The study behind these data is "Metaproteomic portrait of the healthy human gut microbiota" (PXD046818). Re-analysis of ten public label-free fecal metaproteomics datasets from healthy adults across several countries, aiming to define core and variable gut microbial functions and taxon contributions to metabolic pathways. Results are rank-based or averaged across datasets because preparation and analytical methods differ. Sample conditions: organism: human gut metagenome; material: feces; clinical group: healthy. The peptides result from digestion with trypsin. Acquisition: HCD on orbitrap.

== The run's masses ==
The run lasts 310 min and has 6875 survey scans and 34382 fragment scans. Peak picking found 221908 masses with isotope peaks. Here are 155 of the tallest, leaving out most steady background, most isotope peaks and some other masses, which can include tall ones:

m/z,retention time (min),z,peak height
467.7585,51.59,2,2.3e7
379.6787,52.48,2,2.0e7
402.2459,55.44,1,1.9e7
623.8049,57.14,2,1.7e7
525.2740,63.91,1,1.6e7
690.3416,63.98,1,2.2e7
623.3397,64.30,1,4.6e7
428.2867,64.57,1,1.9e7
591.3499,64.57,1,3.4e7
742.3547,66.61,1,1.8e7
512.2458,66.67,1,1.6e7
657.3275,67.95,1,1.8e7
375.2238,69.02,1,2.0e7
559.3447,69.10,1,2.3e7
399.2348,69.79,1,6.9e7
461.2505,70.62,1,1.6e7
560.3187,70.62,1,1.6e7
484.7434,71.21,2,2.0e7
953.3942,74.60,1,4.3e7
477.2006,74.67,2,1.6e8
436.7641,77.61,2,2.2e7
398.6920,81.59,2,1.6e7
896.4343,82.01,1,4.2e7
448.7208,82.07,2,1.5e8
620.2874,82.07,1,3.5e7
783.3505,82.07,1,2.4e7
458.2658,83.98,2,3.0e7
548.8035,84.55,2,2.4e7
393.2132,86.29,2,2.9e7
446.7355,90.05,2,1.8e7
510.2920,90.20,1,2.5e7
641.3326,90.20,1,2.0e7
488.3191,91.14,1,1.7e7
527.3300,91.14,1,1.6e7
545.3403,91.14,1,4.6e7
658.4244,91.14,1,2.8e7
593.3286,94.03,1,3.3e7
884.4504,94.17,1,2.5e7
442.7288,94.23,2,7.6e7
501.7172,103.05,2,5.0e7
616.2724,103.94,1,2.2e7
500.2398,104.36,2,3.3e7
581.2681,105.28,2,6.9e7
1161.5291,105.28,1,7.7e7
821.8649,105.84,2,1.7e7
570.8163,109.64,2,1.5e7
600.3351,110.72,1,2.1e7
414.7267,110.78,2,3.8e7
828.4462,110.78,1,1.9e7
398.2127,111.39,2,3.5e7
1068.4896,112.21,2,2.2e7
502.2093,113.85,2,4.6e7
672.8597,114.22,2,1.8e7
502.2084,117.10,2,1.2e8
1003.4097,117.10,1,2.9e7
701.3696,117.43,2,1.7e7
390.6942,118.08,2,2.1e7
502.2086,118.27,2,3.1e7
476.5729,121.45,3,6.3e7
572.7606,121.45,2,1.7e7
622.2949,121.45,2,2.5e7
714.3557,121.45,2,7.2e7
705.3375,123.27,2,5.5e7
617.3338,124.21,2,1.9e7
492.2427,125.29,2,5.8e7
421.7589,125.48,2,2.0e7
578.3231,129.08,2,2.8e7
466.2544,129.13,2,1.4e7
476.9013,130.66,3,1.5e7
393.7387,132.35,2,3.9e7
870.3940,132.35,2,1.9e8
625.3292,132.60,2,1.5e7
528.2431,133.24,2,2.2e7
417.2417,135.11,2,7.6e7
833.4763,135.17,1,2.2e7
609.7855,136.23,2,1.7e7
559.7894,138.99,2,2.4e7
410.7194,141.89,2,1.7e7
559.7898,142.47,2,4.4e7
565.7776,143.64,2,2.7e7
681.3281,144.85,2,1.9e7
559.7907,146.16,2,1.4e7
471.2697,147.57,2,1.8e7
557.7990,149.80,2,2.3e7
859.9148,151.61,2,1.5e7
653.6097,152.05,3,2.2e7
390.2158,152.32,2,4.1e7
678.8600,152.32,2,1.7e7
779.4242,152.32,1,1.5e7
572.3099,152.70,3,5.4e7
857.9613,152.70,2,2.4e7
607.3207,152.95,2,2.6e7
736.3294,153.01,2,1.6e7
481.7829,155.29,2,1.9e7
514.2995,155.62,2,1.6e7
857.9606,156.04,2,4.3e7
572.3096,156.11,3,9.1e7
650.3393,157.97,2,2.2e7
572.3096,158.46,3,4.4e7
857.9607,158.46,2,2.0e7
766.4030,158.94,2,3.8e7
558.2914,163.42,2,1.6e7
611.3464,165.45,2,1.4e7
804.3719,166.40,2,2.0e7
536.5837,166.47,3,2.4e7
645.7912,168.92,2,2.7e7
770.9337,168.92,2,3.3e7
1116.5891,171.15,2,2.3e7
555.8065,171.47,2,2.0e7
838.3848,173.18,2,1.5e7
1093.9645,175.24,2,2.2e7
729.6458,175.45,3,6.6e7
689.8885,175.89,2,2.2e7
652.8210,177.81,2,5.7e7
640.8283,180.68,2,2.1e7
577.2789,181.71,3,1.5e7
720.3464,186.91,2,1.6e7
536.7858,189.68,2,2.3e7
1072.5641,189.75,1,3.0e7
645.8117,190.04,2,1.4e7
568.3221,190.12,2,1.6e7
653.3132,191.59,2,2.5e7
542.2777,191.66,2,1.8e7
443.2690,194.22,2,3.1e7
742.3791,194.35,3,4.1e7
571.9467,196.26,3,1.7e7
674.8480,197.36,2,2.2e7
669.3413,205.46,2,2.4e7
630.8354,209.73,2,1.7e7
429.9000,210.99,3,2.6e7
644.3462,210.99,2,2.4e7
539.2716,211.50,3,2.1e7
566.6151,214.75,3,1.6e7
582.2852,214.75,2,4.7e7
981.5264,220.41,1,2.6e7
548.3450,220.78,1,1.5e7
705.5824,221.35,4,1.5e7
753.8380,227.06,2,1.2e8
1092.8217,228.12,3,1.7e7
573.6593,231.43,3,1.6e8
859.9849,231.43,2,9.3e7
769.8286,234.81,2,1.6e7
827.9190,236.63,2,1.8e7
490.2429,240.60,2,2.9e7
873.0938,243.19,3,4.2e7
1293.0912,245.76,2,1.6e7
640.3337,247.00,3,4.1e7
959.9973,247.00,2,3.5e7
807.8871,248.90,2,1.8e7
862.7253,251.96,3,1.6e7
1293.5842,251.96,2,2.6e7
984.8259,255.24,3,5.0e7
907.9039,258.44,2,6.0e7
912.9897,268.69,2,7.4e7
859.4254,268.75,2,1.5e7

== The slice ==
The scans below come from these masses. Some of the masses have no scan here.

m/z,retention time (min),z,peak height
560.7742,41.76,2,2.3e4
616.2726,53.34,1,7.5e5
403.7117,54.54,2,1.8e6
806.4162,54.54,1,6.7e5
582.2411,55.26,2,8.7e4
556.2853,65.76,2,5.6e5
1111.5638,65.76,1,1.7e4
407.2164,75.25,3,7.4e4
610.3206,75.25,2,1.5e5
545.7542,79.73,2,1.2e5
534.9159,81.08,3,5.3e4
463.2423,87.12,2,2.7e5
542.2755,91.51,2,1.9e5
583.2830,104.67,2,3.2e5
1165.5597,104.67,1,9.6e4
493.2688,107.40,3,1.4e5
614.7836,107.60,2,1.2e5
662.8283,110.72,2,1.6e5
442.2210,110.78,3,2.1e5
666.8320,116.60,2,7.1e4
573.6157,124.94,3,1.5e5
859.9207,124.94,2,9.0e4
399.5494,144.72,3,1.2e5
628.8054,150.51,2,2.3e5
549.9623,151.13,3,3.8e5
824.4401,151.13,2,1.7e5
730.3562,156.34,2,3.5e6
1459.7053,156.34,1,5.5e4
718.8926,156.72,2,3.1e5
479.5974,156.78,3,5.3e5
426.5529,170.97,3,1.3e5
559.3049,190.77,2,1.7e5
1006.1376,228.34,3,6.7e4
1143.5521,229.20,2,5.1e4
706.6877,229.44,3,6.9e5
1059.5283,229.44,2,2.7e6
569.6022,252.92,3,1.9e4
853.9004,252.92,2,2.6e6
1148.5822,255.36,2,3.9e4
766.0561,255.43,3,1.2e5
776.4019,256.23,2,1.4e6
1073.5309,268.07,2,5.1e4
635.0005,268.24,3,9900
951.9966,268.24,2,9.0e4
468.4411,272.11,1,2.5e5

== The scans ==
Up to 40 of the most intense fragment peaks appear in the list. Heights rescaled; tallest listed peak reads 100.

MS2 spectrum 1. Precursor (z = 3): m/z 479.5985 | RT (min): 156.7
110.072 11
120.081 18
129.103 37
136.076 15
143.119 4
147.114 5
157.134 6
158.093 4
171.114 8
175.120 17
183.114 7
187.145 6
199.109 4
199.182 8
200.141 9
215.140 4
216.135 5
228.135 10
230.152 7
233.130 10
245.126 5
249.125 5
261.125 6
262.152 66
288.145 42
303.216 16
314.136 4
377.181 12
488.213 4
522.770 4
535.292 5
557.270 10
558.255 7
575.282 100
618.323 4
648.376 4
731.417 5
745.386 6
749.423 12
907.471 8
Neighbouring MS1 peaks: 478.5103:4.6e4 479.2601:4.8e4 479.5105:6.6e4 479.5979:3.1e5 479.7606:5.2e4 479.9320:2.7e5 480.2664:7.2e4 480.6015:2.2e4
Fragment annotation: 575.282 [y5]; 262.152 [y2]; 288.145 [y5++]; 120.081 [imm(F)]; 175.120 [y1]; 377.181 [y3]; 749.423 [b7]; 557.270 [y5-H2O]; 171.114 [internal GL]; 230.152 [b2]; 558.255 [y5-NH3]; 745.386 [y7]; 187.145 [internal TI-CO]; 731.417 [b7-H2O]; 245.126 [y2-NH3]; 249.125 [internal FT]; 199.109 [internal PT]; 215.140 [internal TI]; 314.136 [internal PTD]; 158.093 [y1-NH3]; 143.119 [internal GL-CO]
Plausible peptides:
* TKFTITGLPTDSR (high, 98%)

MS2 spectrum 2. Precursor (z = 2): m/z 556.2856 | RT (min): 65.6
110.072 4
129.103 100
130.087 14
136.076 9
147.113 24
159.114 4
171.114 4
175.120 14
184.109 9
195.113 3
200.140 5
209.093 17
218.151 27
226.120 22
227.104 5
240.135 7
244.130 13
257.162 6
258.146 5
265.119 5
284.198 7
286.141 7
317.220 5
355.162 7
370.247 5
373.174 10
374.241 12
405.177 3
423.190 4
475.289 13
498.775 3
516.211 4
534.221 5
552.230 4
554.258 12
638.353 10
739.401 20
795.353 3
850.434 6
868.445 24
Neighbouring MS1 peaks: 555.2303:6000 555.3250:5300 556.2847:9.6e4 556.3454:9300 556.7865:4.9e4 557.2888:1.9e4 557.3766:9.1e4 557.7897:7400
Fragment annotation: 129.103 [y1-H2O]; 218.151 [y2]; 868.445 [y8]; 147.113 [y1]; 226.120 [b2-H2O]; 739.401 [y7]; 130.087 [y1-NH3]; 244.130 [b2]; 475.289 [y5]; 374.241 [y4]; 638.353 [y6]; 373.174 [b3]; 136.076 [imm(Y)]; 240.135 [internal KE-H2O]; 355.162 [b3-H2O]; 850.434 [y8-H2O]; 258.146 [internal KE]; 200.140 [y2-H2O]; 265.119 [internal TY]; 317.220 [y3]; 227.104 [b2-NH3]; 171.114 [internal VA]; 423.190 [internal TYTG]; 498.775 [y9++]; 795.353 [b7]
Plausible peptides:
* DKETYTGVAK (high, 99%)

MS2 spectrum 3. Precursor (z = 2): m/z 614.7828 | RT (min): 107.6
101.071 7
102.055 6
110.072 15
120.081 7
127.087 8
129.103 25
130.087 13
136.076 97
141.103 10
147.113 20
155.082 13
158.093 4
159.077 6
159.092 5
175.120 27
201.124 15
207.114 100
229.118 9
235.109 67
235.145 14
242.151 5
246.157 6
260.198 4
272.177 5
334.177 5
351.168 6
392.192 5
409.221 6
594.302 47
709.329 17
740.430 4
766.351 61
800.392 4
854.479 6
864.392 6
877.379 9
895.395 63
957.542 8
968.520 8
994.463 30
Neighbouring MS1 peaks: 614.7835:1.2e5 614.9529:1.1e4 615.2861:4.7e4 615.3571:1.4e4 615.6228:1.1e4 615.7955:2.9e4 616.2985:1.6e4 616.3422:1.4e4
Fragment annotation: 207.114 [a2]; 136.076 [imm(Y)]; 235.109 [b2]; 895.395 [y8]; 766.351 [y7]; 594.302 [y5]; 994.463 [y9]; 175.120 [y1]; 709.329 [y6]; 201.124 [internal VE-CO]; 229.118 [internal VE]; 877.379 [y8-H2O]; 101.071 [imm(Q)]; 102.055 [imm(E)]; 409.221 [y3]; 246.157 [y2]; 334.177 [b3]; 392.192 [y3-NH3]; 158.093 [y1-NH3]
Plausible peptides:
* AYVEGDGQYAR (high, 99%)

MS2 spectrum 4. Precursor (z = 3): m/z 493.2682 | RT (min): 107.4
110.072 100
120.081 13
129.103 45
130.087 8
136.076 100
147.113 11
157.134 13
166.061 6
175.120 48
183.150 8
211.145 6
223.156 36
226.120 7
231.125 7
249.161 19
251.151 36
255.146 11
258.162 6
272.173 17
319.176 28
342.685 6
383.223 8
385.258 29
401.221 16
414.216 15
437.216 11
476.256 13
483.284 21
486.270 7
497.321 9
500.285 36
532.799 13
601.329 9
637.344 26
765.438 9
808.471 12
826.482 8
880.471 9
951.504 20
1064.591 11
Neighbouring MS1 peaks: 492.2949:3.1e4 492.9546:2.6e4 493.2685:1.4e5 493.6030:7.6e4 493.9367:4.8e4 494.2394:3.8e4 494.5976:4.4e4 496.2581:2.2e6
Fragment annotation: 110.072 [imm(H)]; 136.076 [imm(Y)]; 175.120 [y1]; 500.285 [y4]; 251.151 [internal LH]; 223.156 [internal LH-CO]; 385.258 [y3]; 319.176 [y5++]; 637.344 [y5]; 951.504 [y8]; 249.161 [a2]; 272.173 [y2]; 401.221 [y10+++]; 414.216 [b3]; 532.799 [y9++]; 476.256 [y8++]; 1064.591 [y9]; 255.146 [y2-NH3]; 437.216 [internal HLAD]; 601.329 [y10++]; 765.438 [y6]; 880.471 [y7]; 383.223 [y6++]; 183.150 [internal LP-CO]; 211.145 [internal LP]
Plausible peptides:
* YLHLADKHDLPR (high, 99%)

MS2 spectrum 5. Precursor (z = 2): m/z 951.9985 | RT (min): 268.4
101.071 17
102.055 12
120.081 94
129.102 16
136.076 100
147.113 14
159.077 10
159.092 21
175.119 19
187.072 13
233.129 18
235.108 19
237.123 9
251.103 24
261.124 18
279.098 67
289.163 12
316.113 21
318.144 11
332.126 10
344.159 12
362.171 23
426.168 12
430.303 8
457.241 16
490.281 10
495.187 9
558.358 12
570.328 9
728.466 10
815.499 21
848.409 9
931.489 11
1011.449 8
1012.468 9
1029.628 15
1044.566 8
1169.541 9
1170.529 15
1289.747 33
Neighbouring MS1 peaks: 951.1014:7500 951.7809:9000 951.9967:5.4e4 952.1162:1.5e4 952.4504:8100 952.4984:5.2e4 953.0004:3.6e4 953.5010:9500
Fragment annotation: 136.076 [imm(Y)]; 120.081 [imm(F)]; 279.098 [b2]; 1289.747 [y12]; 251.103 [a2]; 362.171 [internal TPY]; 815.499 [y8]; 235.108 [internal FS]; 261.124 [internal PY]; 233.129 [internal PY-CO]; 101.071 [imm(Q)]; 129.102 [y1-H2O]; 1029.628 [y10]; 147.113 [y1]; 558.358 [y5]; 344.159 [internal TPY-H2O]; 426.168 [b3]; 728.466 [y7]; 495.187 [b4-H2O]; 430.303 [y4]
Plausible peptides:
* YDFSTPYTISGIQALVK (high, 99%)

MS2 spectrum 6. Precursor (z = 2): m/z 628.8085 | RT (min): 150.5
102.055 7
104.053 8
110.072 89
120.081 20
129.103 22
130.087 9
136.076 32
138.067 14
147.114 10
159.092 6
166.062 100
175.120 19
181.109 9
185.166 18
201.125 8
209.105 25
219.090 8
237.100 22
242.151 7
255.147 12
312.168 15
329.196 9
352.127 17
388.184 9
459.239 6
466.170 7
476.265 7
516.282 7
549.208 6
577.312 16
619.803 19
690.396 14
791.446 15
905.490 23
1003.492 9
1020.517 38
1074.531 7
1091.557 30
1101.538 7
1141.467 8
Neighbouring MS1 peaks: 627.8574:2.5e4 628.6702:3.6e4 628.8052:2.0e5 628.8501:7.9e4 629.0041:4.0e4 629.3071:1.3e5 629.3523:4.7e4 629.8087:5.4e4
Fragment annotation: 166.062 [b1]; 110.072 [imm(H)]; 1020.517 [y9]; 1091.557 [y10]; 209.105 [a2]; 905.490 [y8]; 237.100 [b2]; 120.081 [imm(F)]; 175.120 [y1]; 619.803 [precursor-H2O++]; 352.127 [b3]; 577.312 [y5]; 312.168 [y3-NH3]; 791.446 [y7]; 138.067 [a1]; 690.396 [y6]; 255.147 [y2-NH3]; 329.196 [y3]; 1003.492 [y9-NH3]; 219.090 [b2-H2O]; 476.265 [y4]; 466.170 [b4]; 1074.531 [y10-NH3]; 549.208 [b5-H2O]; 459.239 [y4-NH3]
Plausible peptides:
* (fo)-HADNTLTFGPR (fairly high, 90%)

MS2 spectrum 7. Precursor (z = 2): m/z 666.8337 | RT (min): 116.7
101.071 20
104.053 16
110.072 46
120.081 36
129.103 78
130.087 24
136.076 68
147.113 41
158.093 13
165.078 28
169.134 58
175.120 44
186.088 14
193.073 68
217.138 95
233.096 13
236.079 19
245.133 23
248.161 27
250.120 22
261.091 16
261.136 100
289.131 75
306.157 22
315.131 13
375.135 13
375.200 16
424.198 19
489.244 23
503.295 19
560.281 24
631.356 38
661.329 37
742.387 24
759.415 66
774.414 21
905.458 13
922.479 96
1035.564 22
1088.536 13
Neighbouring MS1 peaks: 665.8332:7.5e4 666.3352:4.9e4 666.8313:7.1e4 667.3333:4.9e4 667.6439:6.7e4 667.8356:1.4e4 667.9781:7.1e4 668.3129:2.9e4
Fragment annotation: 217.138 [a2]; 129.103 [y1-H2O]; 147.113 [y1]; 661.329 [y6]; 130.087 [y1-NH3]; 560.281 [y5]; 245.133 [b2]; 489.244 [y4]; 774.414 [y7]; 104.053 [imm(M)]; 375.200 [y3]; 1088.536 [y10]; 375.135 [internal MEN]; 315.131 [internal ENA]
Plausible peptides:
* IMENALTANNNK (high, 99%)

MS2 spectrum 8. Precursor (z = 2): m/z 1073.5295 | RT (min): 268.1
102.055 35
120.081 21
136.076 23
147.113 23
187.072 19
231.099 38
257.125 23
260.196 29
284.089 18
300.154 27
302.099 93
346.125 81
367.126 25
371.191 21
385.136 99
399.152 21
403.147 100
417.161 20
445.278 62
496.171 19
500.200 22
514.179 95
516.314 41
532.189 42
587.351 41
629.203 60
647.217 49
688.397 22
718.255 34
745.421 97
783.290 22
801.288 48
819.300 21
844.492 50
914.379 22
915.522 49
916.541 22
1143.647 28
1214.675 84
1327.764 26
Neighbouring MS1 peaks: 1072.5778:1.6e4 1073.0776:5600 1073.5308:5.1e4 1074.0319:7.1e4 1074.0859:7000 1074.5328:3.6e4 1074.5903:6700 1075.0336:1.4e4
Fragment annotation: 403.147 [b4]; 385.136 [b4-H2O]; 745.421 [y8]; 514.179 [b5-H2O]; 302.099 [b3]; 1214.675 [y13]; 346.125 [internal TED]; 445.278 [y4]; 629.203 [b6-H2O]; 844.492 [y9]; 915.522 [y10]; 647.217 [b6]; 801.288 [b8-H2O]; 532.189 [b5]; 516.314 [y5]; 587.351 [y6]; 231.099 [internal ET]; 102.055 [imm(E)]; 718.255 [b7]; 260.196 [y2]; 1143.647 [y12]; 300.154 [internal IAD]; 1327.764 [y14]; 257.125 [internal AGQ]; 147.113 [y1]; 688.397 [y7]; 914.379 [b9-H2O]; 371.191 [internal ADLA]; 819.300 [b8]; 417.161 [internal GETE]; 187.072 [internal GE]; 284.089 [b3-H2O]
Plausible peptides:
* (fo)-SGETEDATIADLAVGTAAGQIK (fairly high, 90%)

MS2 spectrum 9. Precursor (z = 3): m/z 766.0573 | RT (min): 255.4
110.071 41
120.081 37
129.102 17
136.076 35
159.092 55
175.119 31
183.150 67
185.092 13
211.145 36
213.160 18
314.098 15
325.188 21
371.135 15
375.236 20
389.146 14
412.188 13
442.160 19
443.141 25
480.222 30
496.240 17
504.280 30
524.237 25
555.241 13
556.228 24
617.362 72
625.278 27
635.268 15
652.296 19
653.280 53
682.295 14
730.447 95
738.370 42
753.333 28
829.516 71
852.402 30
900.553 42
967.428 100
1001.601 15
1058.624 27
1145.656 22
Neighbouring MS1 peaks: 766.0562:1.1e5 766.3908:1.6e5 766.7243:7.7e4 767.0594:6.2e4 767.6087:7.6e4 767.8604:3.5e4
Fragment annotation: 967.428 [b9]; 730.447 [y6]; 617.362 [y5]; 829.516 [y7]; 159.092 [imm(W)]; 900.553 [y8]; 110.071 [imm(H)]; 175.119 [y1]; 852.402 [b8]; 504.280 [y4]; 753.333 [b7]; 625.278 [b5]; 1058.624 [y10]; 1145.656 [y11]; 375.236 [y3]; 213.160 [internal VL]; 371.135 [b3-H2O]; 1001.601 [y9]; 389.146 [b3]; 682.295 [b6]; 185.092 [internal PS]
Plausible peptides:
* DSWVHGAVDPSSGTAVLLELSR (high, 99%)

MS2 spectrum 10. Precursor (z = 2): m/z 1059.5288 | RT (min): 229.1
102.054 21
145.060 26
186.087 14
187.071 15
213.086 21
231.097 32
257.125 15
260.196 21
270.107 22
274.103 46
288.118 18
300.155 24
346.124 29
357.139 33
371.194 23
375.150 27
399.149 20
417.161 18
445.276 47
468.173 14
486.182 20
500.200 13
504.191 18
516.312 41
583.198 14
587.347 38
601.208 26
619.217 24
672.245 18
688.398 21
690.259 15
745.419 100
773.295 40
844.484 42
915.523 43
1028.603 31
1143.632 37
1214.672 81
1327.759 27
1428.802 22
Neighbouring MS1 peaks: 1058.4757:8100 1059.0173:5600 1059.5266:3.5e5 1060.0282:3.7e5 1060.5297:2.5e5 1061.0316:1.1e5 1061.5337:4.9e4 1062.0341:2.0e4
Against scan 8, the neutral mass is about 28.00 Da lighter. Shared peaks include scan 8's y6, y7, y8, y9, y10, y12, y13 and y14. Moved by the same mass: that scan's b3 to 274.103, b4 to 375.150, b5 to 504.191, b6 to 619.217, b7 to 690.259.
Fragment annotation: 745.419 [y8]; 1214.672 [y13]; 445.276 [y4]; 274.103 [b3]; 915.523 [y10]; 844.484 [y9]; 516.312 [y5]; 773.295 [b8-H2O]; 587.347 [y6]; 1143.632 [y12]; 357.139 [b4-H2O]; 231.097 [internal ET]; 1028.603 [y11]; 346.124 [internal TED]; 1327.759 [y14]; 375.150 [b4]; 145.060 [b2]; 601.208 [b6-H2O]; 300.155 [internal IAD]; 619.217 [b6]; 371.194 [internal ADLA]; 270.107 [internal GET-H2O]; 1428.802 [y15]; 213.086 [internal ET-H2O]; 260.196 [y2]; 102.054 [imm(E)]; 688.398 [y7]; 486.182 [b5-H2O]; 417.161 [internal GETE]; 288.118 [internal GET]; 672.245 [b7-H2O]; 504.191 [b5]; 257.125 [internal AGQ]; 690.259 [b7]; 187.071 [internal GE]; 186.087 [internal GQ]
Plausible peptides:
* SGETEDATIADLAVGTAAGQIK (high, 99%)

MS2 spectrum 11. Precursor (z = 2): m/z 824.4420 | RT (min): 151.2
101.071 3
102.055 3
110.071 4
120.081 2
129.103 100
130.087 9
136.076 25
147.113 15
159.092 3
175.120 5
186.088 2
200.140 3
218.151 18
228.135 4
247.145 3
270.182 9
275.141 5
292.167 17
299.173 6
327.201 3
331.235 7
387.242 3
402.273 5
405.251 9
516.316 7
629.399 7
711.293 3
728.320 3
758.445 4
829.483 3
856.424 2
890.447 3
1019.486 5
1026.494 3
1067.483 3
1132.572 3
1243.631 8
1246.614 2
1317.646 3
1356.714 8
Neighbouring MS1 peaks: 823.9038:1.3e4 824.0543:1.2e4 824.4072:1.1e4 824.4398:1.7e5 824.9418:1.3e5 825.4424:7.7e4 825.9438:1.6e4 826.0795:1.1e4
Fragment annotation: 129.103 [y1-H2O]; 136.076 [imm(Y)]; 218.151 [y2]; 292.167 [b2]; 147.113 [y1]; 130.087 [y1-NH3]; 405.251 [b3]; 1243.631 [y12]; 1356.714 [y13]; 516.316 [y5]; 629.399 [y6]; 331.235 [y3]; 299.173 [internal LNA]; 402.273 [y4]; 1019.486 [b9]; 275.141 [b2-NH3]; 228.135 [internal LN]; 758.445 [y7]; 829.483 [y8]; 387.242 [b3-H2O]; 1317.646 [b12]; 102.055 [imm(E)]; 200.140 [y2-H2O]; 1132.572 [b10]; 890.447 [b8]; 186.088 [internal NA]; 1246.614 [b11]
Plausible peptides:
* YKLGENNAELNALAK (high, 99%)

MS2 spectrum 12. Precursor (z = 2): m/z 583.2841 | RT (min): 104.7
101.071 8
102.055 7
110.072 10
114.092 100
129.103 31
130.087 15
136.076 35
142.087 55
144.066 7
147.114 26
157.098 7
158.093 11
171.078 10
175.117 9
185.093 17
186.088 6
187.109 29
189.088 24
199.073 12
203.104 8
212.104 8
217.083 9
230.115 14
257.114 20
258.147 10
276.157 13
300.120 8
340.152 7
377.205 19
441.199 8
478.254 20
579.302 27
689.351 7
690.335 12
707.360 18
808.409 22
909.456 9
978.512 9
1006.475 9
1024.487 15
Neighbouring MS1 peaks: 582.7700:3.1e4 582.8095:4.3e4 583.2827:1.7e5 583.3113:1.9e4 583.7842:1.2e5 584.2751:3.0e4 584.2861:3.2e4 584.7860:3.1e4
Fragment annotation: 114.092 [a1]; 142.087 [b1]; 129.103 [y1-H2O]; 579.302 [y5]; 147.114 [y1]; 189.088 [internal DT-CO]; 808.409 [y7]; 257.114 [b2]; 478.254 [y4]; 377.205 [y3]; 707.360 [y6]; 185.093 [internal TT-H2O]; 130.087 [y1-NH3]; 1024.487 [y9]; 230.115 [internal TQ]; 276.157 [y2]; 199.073 [internal DT-H2O]; 690.335 [y6-NH3]; 258.147 [y2-H2O]; 909.456 [y8]; 1006.475 [y9-H2O]; 217.083 [internal DT]; 101.071 [imm(Q)]; 441.199 [b4-H2O]; 212.104 [internal TQ-H2O]; 203.104 [internal TT]; 689.351 [y6-H2O]; 340.152 [b3-H2O]; 102.055 [imm(E)]
Plausible peptides:
* (ac)-VDTTQTTTEK (high, 99%)

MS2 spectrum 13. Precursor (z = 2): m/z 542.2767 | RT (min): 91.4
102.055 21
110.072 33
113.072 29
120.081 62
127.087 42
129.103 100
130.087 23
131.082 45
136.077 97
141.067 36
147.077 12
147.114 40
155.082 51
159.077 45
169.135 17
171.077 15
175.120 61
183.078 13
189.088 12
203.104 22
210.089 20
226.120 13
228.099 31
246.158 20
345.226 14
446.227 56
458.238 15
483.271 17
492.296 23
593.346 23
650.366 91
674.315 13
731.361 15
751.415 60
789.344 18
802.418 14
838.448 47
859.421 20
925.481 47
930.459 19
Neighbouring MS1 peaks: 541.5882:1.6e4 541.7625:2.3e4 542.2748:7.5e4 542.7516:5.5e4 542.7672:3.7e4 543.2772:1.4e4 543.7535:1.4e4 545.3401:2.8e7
Fragment annotation: -
Plausible peptides: not identified

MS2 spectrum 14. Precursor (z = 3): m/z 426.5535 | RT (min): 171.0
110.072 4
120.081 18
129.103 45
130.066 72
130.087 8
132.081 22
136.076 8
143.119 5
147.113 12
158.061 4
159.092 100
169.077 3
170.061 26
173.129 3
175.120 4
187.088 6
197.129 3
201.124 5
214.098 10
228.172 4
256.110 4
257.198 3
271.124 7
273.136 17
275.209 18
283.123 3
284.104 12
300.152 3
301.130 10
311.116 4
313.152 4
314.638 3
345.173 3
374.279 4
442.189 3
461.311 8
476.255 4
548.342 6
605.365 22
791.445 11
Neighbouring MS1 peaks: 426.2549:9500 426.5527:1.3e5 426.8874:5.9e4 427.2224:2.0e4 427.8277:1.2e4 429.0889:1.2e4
Fragment annotation: 159.092 [imm(W)]; 129.103 [y1-H2O]; 605.365 [y6]; 275.209 [y2]; 273.136 [a2]; 147.113 [y1]; 284.104 [b2-NH3]; 791.445 [y7]; 301.130 [b2]; 461.311 [y4]; 130.087 [y1-NH3]; 548.342 [y5]; 374.279 [y3]; 228.172 [internal VK]; 283.123 [b2-H2O]; 257.198 [y2-H2O]
Plausible peptides:
* WNWWGSSVKK (high, 99%)

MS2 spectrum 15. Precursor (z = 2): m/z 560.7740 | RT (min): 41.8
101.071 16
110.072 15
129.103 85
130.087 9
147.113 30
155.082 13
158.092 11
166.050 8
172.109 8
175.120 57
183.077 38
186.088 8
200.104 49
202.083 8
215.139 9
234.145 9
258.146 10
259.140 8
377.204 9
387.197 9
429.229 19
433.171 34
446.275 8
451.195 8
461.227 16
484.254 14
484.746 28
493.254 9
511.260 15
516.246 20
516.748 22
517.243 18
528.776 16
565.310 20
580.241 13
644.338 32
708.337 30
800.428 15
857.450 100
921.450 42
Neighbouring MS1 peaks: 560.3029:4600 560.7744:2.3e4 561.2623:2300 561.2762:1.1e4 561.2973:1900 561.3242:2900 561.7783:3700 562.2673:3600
Fragment annotation: 857.450 [y8-CH4SO]; 175.120 [y1]; 200.104 [b2]; 921.450 [y8]; 183.077 [b2-NH3]; 644.338 [y5-CH4SO]; 708.337 [y5]; 516.748 [y9-NH3++]; 516.246 [y4-CH4SO]; 429.229 [y8-CH4SO++]; 101.071 [imm(Q)]; 528.776 [precursor-CH4SO++]; 461.227 [y8++]; 800.428 [y7-CH4SO]; 580.241 [y4]; 158.092 [y1-NH3]; 387.197 [y3-CH4SO]; 172.109 [a2]; 451.195 [y3]
Plausible peptides:
* AQGGVKEM(ox)ER (fairly high, 85%)

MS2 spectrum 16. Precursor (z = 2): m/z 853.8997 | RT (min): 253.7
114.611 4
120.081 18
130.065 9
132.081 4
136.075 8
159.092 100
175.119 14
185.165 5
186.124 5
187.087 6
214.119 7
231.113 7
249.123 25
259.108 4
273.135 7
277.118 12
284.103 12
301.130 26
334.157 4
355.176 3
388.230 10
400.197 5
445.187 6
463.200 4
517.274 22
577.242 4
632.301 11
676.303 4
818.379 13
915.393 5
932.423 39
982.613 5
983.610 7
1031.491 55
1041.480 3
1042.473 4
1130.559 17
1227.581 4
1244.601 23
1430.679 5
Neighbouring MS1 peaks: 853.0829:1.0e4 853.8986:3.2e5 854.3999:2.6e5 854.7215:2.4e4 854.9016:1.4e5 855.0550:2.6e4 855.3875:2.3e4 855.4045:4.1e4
Fragment annotation: 159.092 [imm(W)]; 1031.491 [y9]; 932.423 [y8]; 301.130 [internal WN]; 249.123 [a2]; 1244.601 [y11]; 517.274 [y5]; 120.081 [imm(F)]; 1130.559 [y10]; 175.119 [y1]; 818.379 [y7]; 277.118 [b2]; 632.301 [y6]; 388.230 [y4]; 214.119 [internal NV]; 273.135 [internal WN-CO]; 445.187 [b3-H2O]; 915.393 [y8-NH3]; 1430.679 [y12]; 186.124 [internal NV-CO]; 400.197 [internal WNV]; 463.200 [b3]; 577.242 [b4]; 676.303 [b5]; 259.108 [b2-H2O]; 334.157 [internal FW]; 1227.581 [y11-NH3]
Plausible peptides:
* EFWNVVNWDEAAAR (high, 99%)

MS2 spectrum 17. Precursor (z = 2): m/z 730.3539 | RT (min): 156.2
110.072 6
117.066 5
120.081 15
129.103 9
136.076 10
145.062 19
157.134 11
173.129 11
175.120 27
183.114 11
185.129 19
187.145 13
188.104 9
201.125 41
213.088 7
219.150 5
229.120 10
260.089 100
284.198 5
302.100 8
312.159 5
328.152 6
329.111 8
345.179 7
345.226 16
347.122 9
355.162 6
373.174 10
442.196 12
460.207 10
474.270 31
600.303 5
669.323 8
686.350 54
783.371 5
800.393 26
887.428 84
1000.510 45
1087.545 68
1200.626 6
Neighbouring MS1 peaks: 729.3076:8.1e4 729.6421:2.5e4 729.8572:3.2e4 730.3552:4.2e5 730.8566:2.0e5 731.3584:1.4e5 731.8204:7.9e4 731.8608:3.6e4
Fragment annotation: 260.089 [b3]; 887.428 [y8]; 1087.545 [y10]; 686.350 [y6]; 1000.510 [y9]; 201.125 [internal LS]; 474.270 [y4]; 175.120 [y1]; 800.393 [y7]; 145.062 [b2]; 345.226 [y3]; 442.196 [b5-H2O]; 183.114 [internal LS-H2O]; 173.129 [internal LS-CO]; 460.207 [b5]; 373.174 [b4]; 229.120 [internal DL]; 302.100 [internal DEG]; 669.323 [y6-NH3]; 345.179 [a4]; 213.088 [internal PD]; 355.162 [b4-H2O]; 1200.626 [y11]; 783.371 [y7-NH3]; 117.066 [a2]
Plausible peptides:
* SGDLSLSNPDEGIR (high, 99%)

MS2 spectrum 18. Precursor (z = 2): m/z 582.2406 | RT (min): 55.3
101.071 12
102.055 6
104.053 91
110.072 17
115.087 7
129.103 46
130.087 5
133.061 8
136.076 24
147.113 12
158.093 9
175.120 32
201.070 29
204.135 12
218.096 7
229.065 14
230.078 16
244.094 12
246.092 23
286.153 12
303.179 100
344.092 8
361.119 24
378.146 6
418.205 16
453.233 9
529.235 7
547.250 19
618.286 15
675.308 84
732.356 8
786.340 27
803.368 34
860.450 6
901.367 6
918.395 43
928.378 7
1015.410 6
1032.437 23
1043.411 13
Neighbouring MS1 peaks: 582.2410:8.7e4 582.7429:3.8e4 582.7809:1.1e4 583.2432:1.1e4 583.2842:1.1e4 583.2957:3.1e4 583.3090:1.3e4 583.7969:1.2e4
Fragment annotation: 303.179 [y2]; 104.053 [imm(M)]; 675.308 [y6]; 918.395 [y8]; 803.368 [y7]; 175.120 [y1]; 786.340 [y7-NH3]; 361.119 [b3]; 1032.437 [y9]; 246.092 [b2]; 547.250 [y4]; 418.205 [y3]; 230.078 [internal ND]; 618.286 [y5]; 229.065 [b2-NH3]; 286.153 [y2-NH3]; 244.094 [internal DQ]; 101.071 [imm(Q)]; 158.093 [y1-NH3]; 344.092 [b3-NH3]; 218.096 [a2]; 529.235 [y4-H2O]; 102.055 [imm(E)]; 1015.410 [y9-NH3]; 901.367 [y8-NH3]
Plausible peptides:
* MNDQGAEDQR (high, 99%)

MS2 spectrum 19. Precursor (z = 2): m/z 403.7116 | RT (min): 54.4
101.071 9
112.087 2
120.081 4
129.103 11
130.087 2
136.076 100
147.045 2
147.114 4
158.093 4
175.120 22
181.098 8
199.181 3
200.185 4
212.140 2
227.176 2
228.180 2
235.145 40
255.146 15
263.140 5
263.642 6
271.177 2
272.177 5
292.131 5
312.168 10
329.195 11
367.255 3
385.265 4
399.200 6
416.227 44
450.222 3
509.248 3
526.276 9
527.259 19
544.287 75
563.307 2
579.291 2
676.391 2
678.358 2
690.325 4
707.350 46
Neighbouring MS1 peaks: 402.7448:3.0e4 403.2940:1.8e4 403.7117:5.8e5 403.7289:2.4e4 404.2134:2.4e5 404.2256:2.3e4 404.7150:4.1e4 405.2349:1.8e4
Fragment annotation: 136.076 [imm(Y)]; 544.287 [y5]; 707.350 [y6]; 416.227 [y4]; 235.145 [a2]; 175.120 [y1]; 527.259 [y5-NH3]; 255.146 [y2-NH3]; 329.195 [y3]; 312.168 [y3-NH3]; 526.276 [y5-H2O]; 101.071 [imm(Q)]; 399.200 [y4-NH3]; 263.642 [y5-H2O++]; 292.131 [internal YQ]; 263.140 [b2]; 272.177 [y2]; 158.093 [y1-NH3]; 690.325 [y6-NH3]; 112.087 [imm(R-NH3)]
Plausible peptides:
* VYQSGPR (high, 99%)

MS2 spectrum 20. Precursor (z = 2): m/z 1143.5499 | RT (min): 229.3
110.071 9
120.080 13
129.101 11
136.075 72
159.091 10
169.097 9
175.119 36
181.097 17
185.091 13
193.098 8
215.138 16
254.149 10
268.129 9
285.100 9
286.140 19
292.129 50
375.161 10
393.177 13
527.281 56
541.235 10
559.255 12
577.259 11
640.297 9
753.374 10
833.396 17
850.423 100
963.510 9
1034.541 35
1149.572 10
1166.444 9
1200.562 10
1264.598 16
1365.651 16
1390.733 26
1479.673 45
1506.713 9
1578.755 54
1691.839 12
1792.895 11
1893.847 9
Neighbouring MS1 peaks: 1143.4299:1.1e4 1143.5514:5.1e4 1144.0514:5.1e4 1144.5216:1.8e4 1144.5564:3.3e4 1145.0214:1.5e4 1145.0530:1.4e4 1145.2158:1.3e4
Fragment annotation: 850.423 [y8]; 136.075 [imm(Y)]; 1578.755 [y15]; 292.129 [b2]; 175.119 [y1]; 1034.541 [y10]; 833.396 [y8-NH3]; 1365.651 [y13]; 215.138 [internal TI]; 1264.598 [y12]; 120.080 [imm(F)]; 393.177 [b3]; 1691.839 [y16]; 1792.895 [y17]; 577.259 [b5-H2O]; 1149.572 [y11]; 753.374 [y7]; 963.510 [y9]
Plausible peptides:
* YQTTTIVNTDDAIPGSGMFVR (fairly high, 90%)

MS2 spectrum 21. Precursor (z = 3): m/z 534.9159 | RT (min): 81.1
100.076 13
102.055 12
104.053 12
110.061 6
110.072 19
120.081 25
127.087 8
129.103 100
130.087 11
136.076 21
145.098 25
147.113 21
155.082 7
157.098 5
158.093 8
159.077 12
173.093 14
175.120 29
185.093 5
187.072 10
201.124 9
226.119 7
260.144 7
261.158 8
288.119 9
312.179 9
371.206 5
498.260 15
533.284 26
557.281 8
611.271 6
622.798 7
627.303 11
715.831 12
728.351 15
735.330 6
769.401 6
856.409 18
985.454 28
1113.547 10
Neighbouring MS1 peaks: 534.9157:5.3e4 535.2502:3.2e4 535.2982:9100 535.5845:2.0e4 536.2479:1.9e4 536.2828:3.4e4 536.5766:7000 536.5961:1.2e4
Fragment annotation: 175.120 [y1]; 985.454 [y7]; 145.098 [a2]; 110.072 [imm(H)]; 856.409 [y6]; 728.351 [y5]; 498.260 [y3]; 173.093 [b2]; 159.077 [internal TG]; 715.831 [y11++]; 104.053 [imm(M)]; 102.055 [imm(E)]; 627.303 [y4]; 1113.547 [y8]; 187.072 [internal GE]; 312.179 [y2]; 288.119 [internal TGE]; 557.281 [y8++]; 158.093 [y1-NH3]; 622.798 [y9++]; 260.144 [internal MK]; 155.082 [b2-H2O]
Plausible peptides:
* ATGEMKEQTEWHR (high, 99%)

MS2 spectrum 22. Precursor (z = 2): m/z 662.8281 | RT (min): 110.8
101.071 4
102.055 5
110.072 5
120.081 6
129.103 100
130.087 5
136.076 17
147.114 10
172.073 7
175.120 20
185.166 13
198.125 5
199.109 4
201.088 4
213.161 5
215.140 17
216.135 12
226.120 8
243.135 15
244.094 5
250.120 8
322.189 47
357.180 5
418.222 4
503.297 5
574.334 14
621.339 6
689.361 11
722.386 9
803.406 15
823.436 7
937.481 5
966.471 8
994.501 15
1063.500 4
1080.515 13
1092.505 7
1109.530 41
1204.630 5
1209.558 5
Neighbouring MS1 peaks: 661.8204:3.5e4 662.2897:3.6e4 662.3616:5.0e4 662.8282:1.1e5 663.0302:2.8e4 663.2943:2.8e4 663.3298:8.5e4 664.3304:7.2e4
Fragment annotation: 322.189 [y2]; 1109.530 [y10]; 175.120 [y1]; 994.501 [y9]; 216.135 [b2]; 722.386 [y6]; 1092.505 [y10-NH3]; 823.436 [y7]; 120.081 [imm(F)]; 621.339 [y5]; 198.125 [b2-H2O]; 937.481 [y8]; 199.109 [b2-NH3]
Plausible peptides:
* SKN(deam)GNTTAIDFR (high, 99%)

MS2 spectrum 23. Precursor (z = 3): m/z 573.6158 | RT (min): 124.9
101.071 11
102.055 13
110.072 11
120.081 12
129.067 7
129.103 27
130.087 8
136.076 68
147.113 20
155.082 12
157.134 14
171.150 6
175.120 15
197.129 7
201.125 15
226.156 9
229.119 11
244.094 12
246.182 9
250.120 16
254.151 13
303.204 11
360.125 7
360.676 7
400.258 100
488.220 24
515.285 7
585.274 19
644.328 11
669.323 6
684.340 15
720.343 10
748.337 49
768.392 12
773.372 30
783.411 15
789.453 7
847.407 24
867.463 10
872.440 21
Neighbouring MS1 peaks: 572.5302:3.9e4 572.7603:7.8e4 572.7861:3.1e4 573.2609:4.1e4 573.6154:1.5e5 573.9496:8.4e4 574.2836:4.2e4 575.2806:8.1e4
Fragment annotation: 400.258 [y4]; 136.076 [imm(Y)]; 748.337 [b6]; 773.372 [y7]; 129.103 [y1-H2O]; 488.220 [b4]; 847.407 [b7]; 872.440 [y8]; 147.113 [y1]; 585.274 [b5]; 684.340 [b6-CH4SO]; 783.411 [b7-CH4SO]; 201.125 [internal VE-CO]; 102.055 [imm(E)]; 254.151 [internal PGV]; 155.082 [internal PG]; 644.328 [y6]; 303.204 [y3]; 229.119 [internal VE]; 720.343 [a6]; 246.182 [y2]; 226.156 [b2]; 130.087 [y1-NH3]; 515.285 [y5]; 360.125 [internal PM(ox)D]
Plausible peptides:
* KPM(ox)DPYVVEEDPGVK (high, 99%)

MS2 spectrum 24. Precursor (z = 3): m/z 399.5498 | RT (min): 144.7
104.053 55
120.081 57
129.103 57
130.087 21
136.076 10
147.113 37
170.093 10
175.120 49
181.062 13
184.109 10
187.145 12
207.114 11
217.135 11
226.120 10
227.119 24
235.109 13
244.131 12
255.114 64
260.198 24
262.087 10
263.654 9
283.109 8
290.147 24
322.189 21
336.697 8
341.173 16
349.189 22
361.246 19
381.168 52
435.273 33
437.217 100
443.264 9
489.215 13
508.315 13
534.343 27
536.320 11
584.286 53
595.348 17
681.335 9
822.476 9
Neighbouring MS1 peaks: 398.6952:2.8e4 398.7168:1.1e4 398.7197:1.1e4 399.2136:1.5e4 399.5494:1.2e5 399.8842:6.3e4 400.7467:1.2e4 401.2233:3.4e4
Fragment annotation: 120.081 [imm(F)]; 129.103 [y1-H2O]; 104.053 [imm(M)]; 584.286 [b5-H2O]; 147.113 [y1]; 260.198 [y2]; 130.087 [y1-NH3]; 361.246 [y3]; 595.348 [y5]; 489.215 [b4]; 508.315 [y4]; 822.476 [y7]; 443.264 [internal KNIS]
Plausible peptides:
* MDKNISFTLK (high, 99%)

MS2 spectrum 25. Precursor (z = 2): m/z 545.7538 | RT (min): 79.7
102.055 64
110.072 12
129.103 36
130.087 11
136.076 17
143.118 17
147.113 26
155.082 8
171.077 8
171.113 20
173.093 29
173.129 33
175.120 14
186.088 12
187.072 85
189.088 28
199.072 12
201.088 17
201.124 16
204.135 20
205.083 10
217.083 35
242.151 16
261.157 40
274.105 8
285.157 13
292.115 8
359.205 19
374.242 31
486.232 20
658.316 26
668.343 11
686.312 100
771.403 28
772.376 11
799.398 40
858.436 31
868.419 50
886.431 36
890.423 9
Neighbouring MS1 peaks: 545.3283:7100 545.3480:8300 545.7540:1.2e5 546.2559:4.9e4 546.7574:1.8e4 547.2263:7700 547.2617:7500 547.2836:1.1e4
Fragment annotation: 686.312 [b6]; 187.072 [y2-H2O]; 102.055 [imm(E)]; 868.419 [b8-H2O]; 799.398 [b7]; 886.431 [b8]; 217.083 [internal SE]; 173.129 [internal LS-CO]; 858.436 [a8]; 173.093 [a2]; 189.088 [internal SE-CO]; 771.403 [a7]; 658.316 [a6]; 486.232 [b4]; 201.088 [b2]; 201.124 [internal LS]; 199.072 [internal SE-H2O]; 205.083 [y2]; 890.423 [y8]; 274.105 [y3-H2O]; 292.115 [y3]
Plausible peptides:
* AEERAELSEG (high, 99%)

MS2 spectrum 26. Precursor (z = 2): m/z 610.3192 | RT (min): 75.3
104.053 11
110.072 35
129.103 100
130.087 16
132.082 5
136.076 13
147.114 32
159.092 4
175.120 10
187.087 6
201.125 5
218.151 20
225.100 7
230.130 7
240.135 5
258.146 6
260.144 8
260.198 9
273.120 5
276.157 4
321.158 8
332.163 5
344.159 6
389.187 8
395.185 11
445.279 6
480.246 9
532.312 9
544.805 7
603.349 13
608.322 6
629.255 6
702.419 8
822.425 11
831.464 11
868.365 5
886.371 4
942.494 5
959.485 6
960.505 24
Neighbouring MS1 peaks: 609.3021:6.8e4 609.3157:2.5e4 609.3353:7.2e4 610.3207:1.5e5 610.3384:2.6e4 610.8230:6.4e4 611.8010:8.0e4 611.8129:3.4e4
Fragment annotation: 129.103 [y1-H2O]; 147.114 [y1]; 960.505 [y9]; 130.087 [y1-NH3]; 603.349 [y6]; 831.464 [y8]; 104.053 [imm(M)]; 532.312 [y5]; 260.198 [y2]; 702.419 [y7]; 260.144 [b2]; 389.187 [b3]; 544.805 [y10++]; 258.146 [y5-NH3++]; 344.159 [internal ASGQ]; 445.279 [y4]; 273.120 [internal SGQ]; 942.494 [y9-H2O]
Plausible peptides:
* MKEEVASGQIK (high, 99%)
Likely also present: AWHSSSETIAK/2 at m/z 608.80, with 218.151 [y2]; 395.185 [b3]; 822.425 [y8]; 886.371 [b8]; 959.485 [y9]

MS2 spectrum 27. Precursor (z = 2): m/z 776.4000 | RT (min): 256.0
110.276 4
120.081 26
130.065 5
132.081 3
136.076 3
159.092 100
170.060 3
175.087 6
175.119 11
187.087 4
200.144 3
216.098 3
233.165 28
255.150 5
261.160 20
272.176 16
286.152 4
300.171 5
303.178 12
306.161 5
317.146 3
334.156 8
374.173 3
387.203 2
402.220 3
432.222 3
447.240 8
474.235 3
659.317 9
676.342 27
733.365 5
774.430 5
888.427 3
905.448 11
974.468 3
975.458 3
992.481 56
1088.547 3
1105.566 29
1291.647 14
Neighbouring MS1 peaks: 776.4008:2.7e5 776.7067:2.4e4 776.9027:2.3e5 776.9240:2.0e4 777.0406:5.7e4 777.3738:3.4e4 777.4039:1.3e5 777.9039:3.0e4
Fragment annotation: 159.092 [imm(W)]; 992.481 [y8]; 1105.566 [y9]; 233.165 [a2]; 676.342 [y5]; 120.081 [imm(F)]; 261.160 [b2]; 272.176 [internal WL-CO]; 1291.647 [y10]; 303.178 [y2]; 175.119 [y1]; 905.448 [y7]; 659.317 [y5-NH3]; 447.240 [b3]; 334.156 [internal FW]; 306.161 [internal FW-CO]; 300.171 [internal WL]; 286.152 [y2-NH3]; 888.427 [y7-NH3]; 216.098 [internal SQ]; 974.468 [y8-H2O]; 975.458 [y8-NH3]; 374.173 [internal PFE]; 317.146 [internal SQT]; 474.235 [internal QTPF]; 432.222 [y3]; 1088.547 [y9-NH3]; 387.203 [internal WLS]
Plausible peptides:
* LFWLSQTPFEQR (high, 99%)

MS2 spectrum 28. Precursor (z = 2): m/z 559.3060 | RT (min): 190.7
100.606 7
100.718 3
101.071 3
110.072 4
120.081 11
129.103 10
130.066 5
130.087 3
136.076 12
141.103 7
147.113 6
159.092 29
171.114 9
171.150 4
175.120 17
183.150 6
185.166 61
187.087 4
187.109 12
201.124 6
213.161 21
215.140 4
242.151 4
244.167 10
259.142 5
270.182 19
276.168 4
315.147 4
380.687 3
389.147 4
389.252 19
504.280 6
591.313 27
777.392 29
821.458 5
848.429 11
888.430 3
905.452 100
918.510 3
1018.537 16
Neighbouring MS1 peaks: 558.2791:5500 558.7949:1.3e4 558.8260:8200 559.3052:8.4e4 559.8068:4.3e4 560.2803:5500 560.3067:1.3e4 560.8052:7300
Fragment annotation: 905.452 [y8]; 185.166 [a2]; 777.392 [y6]; 159.092 [imm(W)]; 591.313 [y5]; 213.161 [b2]; 270.182 [b3]; 389.252 [y3]; 175.120 [y1]; 1018.537 [y9]; 848.429 [y7]; 171.114 [internal LG]; 504.280 [y4]; 259.142 [y2-NH3]; 242.151 [internal LGA]; 315.147 [internal GAW]; 389.147 [internal WSD]; 276.168 [y2]; 215.140 [internal LT]; 380.687 [y6-NH3++]; 888.430 [y8-NH3]
Plausible peptides:
* VLGAWSDLTR (high, 99%)

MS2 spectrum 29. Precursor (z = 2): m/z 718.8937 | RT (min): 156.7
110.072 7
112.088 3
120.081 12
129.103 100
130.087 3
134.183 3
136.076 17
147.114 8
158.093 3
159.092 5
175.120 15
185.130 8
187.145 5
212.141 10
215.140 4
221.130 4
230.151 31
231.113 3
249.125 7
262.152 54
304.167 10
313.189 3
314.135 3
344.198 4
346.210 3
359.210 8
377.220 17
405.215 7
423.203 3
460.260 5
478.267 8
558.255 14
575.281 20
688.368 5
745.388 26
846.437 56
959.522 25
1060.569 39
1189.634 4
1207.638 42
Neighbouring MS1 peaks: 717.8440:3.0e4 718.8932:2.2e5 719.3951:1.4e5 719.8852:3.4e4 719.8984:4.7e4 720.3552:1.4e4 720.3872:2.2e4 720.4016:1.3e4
The same neutral mass as scan 1, at another charge and at about the same time. Shared peaks include that scan's b2, y1, y2, y5 and y7.
Fragment annotation: 846.437 [y8]; 262.152 [y2]; 1207.638 [y11]; 1060.569 [y10]; 230.151 [b2]; 745.388 [y7]; 959.522 [y9]; 575.281 [y5]; 377.220 [b3]; 175.120 [y1]; 558.255 [y5-NH3]; 120.081 [imm(F)]; 212.141 [b2-H2O]; 478.267 [b4]; 359.210 [b3-H2O]; 249.125 [internal FT]; 187.145 [internal TI-CO]; 688.368 [y6]; 460.260 [b4-H2O]; 215.140 [internal TI]; 1189.634 [y11-H2O]; 221.130 [internal FT-CO]; 314.135 [internal PTD]; 231.113 [internal FT-H2O]; 112.088 [imm(R-NH3)]; 158.093 [y1-NH3]
Plausible peptides:
* TKFTITGLPTDSR (high, 99%)

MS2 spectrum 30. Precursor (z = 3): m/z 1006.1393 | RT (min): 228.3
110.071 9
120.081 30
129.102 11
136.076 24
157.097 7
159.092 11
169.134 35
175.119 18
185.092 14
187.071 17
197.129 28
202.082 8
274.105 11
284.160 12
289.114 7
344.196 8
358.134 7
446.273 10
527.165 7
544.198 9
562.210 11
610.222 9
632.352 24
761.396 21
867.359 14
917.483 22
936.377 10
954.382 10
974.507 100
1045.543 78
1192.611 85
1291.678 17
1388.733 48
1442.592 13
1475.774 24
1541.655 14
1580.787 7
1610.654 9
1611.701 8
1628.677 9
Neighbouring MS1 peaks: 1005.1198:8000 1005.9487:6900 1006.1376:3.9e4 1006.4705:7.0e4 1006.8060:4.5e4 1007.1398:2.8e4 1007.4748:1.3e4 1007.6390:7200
Fragment annotation: 974.507 [y9]; 1192.611 [y11]; 1045.543 [y10]; 1388.733 [y13]; 169.134 [internal PV-CO]; 120.081 [imm(F)]; 197.129 [internal PV]; 632.352 [y5]; 1475.774 [y14]; 917.483 [y8]; 761.396 [y6]; 175.119 [y1]; 1291.678 [y12]; 187.071 [b2]; 185.092 [internal SP]; 1541.655 [b16]; 284.160 [internal VSP]; 129.102 [internal GV-CO]; 562.210 [b6]; 274.105 [b3]; 159.092 [imm(W)]; 446.273 [y4]; 110.071 [imm(H)]; 544.198 [b6-H2O]; 1628.677 [b17]; 344.196 [internal PVF]; 202.082 [internal SN]; 358.134 [internal AGDN]; 157.097 [internal GV]; 289.114 [internal SSN]
Plausible peptides:
* ADSSNSIAGDNHDTGVSPVFAGGVEWAVTR (high, 99%)

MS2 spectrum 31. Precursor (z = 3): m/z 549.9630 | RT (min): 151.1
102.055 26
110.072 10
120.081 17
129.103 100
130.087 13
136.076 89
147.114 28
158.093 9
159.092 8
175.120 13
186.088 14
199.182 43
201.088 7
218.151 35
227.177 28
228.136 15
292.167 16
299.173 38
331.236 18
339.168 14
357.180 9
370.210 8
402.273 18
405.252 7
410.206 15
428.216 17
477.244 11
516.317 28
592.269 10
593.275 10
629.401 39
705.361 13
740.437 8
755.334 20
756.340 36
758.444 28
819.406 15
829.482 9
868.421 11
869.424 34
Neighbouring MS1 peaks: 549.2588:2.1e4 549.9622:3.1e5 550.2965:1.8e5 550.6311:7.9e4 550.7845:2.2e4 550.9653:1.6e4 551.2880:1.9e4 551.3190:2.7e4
Same neutral mass as scan 11, at another charge and at about the same time. Shared peaks include that scan's y1, y2, y3, y4, y5, y6, y7 and y8.
Fragment annotation: 129.103 [y1-H2O]; 136.076 [imm(Y)]; 629.401 [y6]; 299.173 [internal LNA]; 218.151 [y2]; 147.114 [y1]; 516.317 [y5]; 758.444 [y7]; 102.055 [imm(E)]; 331.236 [y3]; 402.273 [y4]; 428.216 [internal NAEL]; 292.167 [b2]; 819.406 [b7]; 410.206 [b7++]; 228.136 [internal LN]; 339.168 [internal ELN-H2O]; 186.088 [internal NA]; 130.087 [y1-NH3]; 705.361 [b6]; 158.093 [internal NA-CO]; 829.482 [y8]; 357.180 [internal ELN]; 740.437 [y7-H2O]; 370.210 [internal NALA]; 405.252 [b3]; 201.088 [internal AE]
Plausible peptides:
* YKLGENNAELNALAK (high, 99%)

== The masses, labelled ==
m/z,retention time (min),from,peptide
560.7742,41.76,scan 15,AQGGVKEM(ox)ER
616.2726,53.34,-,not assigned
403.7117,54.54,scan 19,VYQSGPR
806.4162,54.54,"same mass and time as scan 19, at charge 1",VYQSGPR
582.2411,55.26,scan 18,MNDQGAEDQR
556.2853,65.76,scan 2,DKETYTGVAK
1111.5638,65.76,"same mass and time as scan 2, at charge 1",DKETYTGVAK
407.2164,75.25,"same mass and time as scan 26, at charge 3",MKEEVASGQIK
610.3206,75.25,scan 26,MKEEVASGQIK
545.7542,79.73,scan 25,AEERAELSEG
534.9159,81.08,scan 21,ATGEMKEQTEWHR
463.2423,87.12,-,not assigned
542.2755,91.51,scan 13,not assigned
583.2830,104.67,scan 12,(ac)-VDTTQTTTEK
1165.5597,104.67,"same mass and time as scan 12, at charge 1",(ac)-VDTTQTTTEK
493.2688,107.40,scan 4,YLHLADKHDLPR
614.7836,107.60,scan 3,AYVEGDGQYAR
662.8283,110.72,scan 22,SKN(deam)GNTTAIDFR
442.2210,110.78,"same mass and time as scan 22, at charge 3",SKN(deam)GNTTAIDFR
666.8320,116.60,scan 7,IMENALTANNNK
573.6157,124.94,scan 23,KPM(ox)DPYVVEEDPGVK
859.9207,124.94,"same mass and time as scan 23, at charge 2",KPM(ox)DPYVVEEDPGVK
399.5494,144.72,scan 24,MDKNISFTLK
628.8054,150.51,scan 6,(fo)-HADNTLTFGPR
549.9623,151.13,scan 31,YKLGENNAELNALAK
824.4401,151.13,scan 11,YKLGENNAELNALAK
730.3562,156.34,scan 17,SGDLSLSNPDEGIR
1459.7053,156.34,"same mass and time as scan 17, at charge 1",SGDLSLSNPDEGIR
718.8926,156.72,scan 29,TKFTITGLPTDSR
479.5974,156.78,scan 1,TKFTITGLPTDSR
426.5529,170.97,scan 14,WNWWGSSVKK
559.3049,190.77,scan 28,VLGAWSDLTR
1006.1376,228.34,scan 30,ADSSNSIAGDNHDTGVSPVFAGGVEWAVTR
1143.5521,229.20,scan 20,YQTTTIVNTDDAIPGSGMFVR
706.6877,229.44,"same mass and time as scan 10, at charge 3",SGETEDATIADLAVGTAAGQIK
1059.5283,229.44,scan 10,SGETEDATIADLAVGTAAGQIK
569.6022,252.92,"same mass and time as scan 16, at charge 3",EFWNVVNWDEAAAR
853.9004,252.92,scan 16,EFWNVVNWDEAAAR
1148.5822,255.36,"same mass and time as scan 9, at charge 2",DSWVHGAVDPSSGTAVLLELSR
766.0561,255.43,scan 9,DSWVHGAVDPSSGTAVLLELSR
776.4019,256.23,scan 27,LFWLSQTPFEQR
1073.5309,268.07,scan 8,(fo)-SGETEDATIADLAVGTAAGQIK
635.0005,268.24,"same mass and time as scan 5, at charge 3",YDFSTPYTISGIQALVK
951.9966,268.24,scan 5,YDFSTPYTISGIQALVK
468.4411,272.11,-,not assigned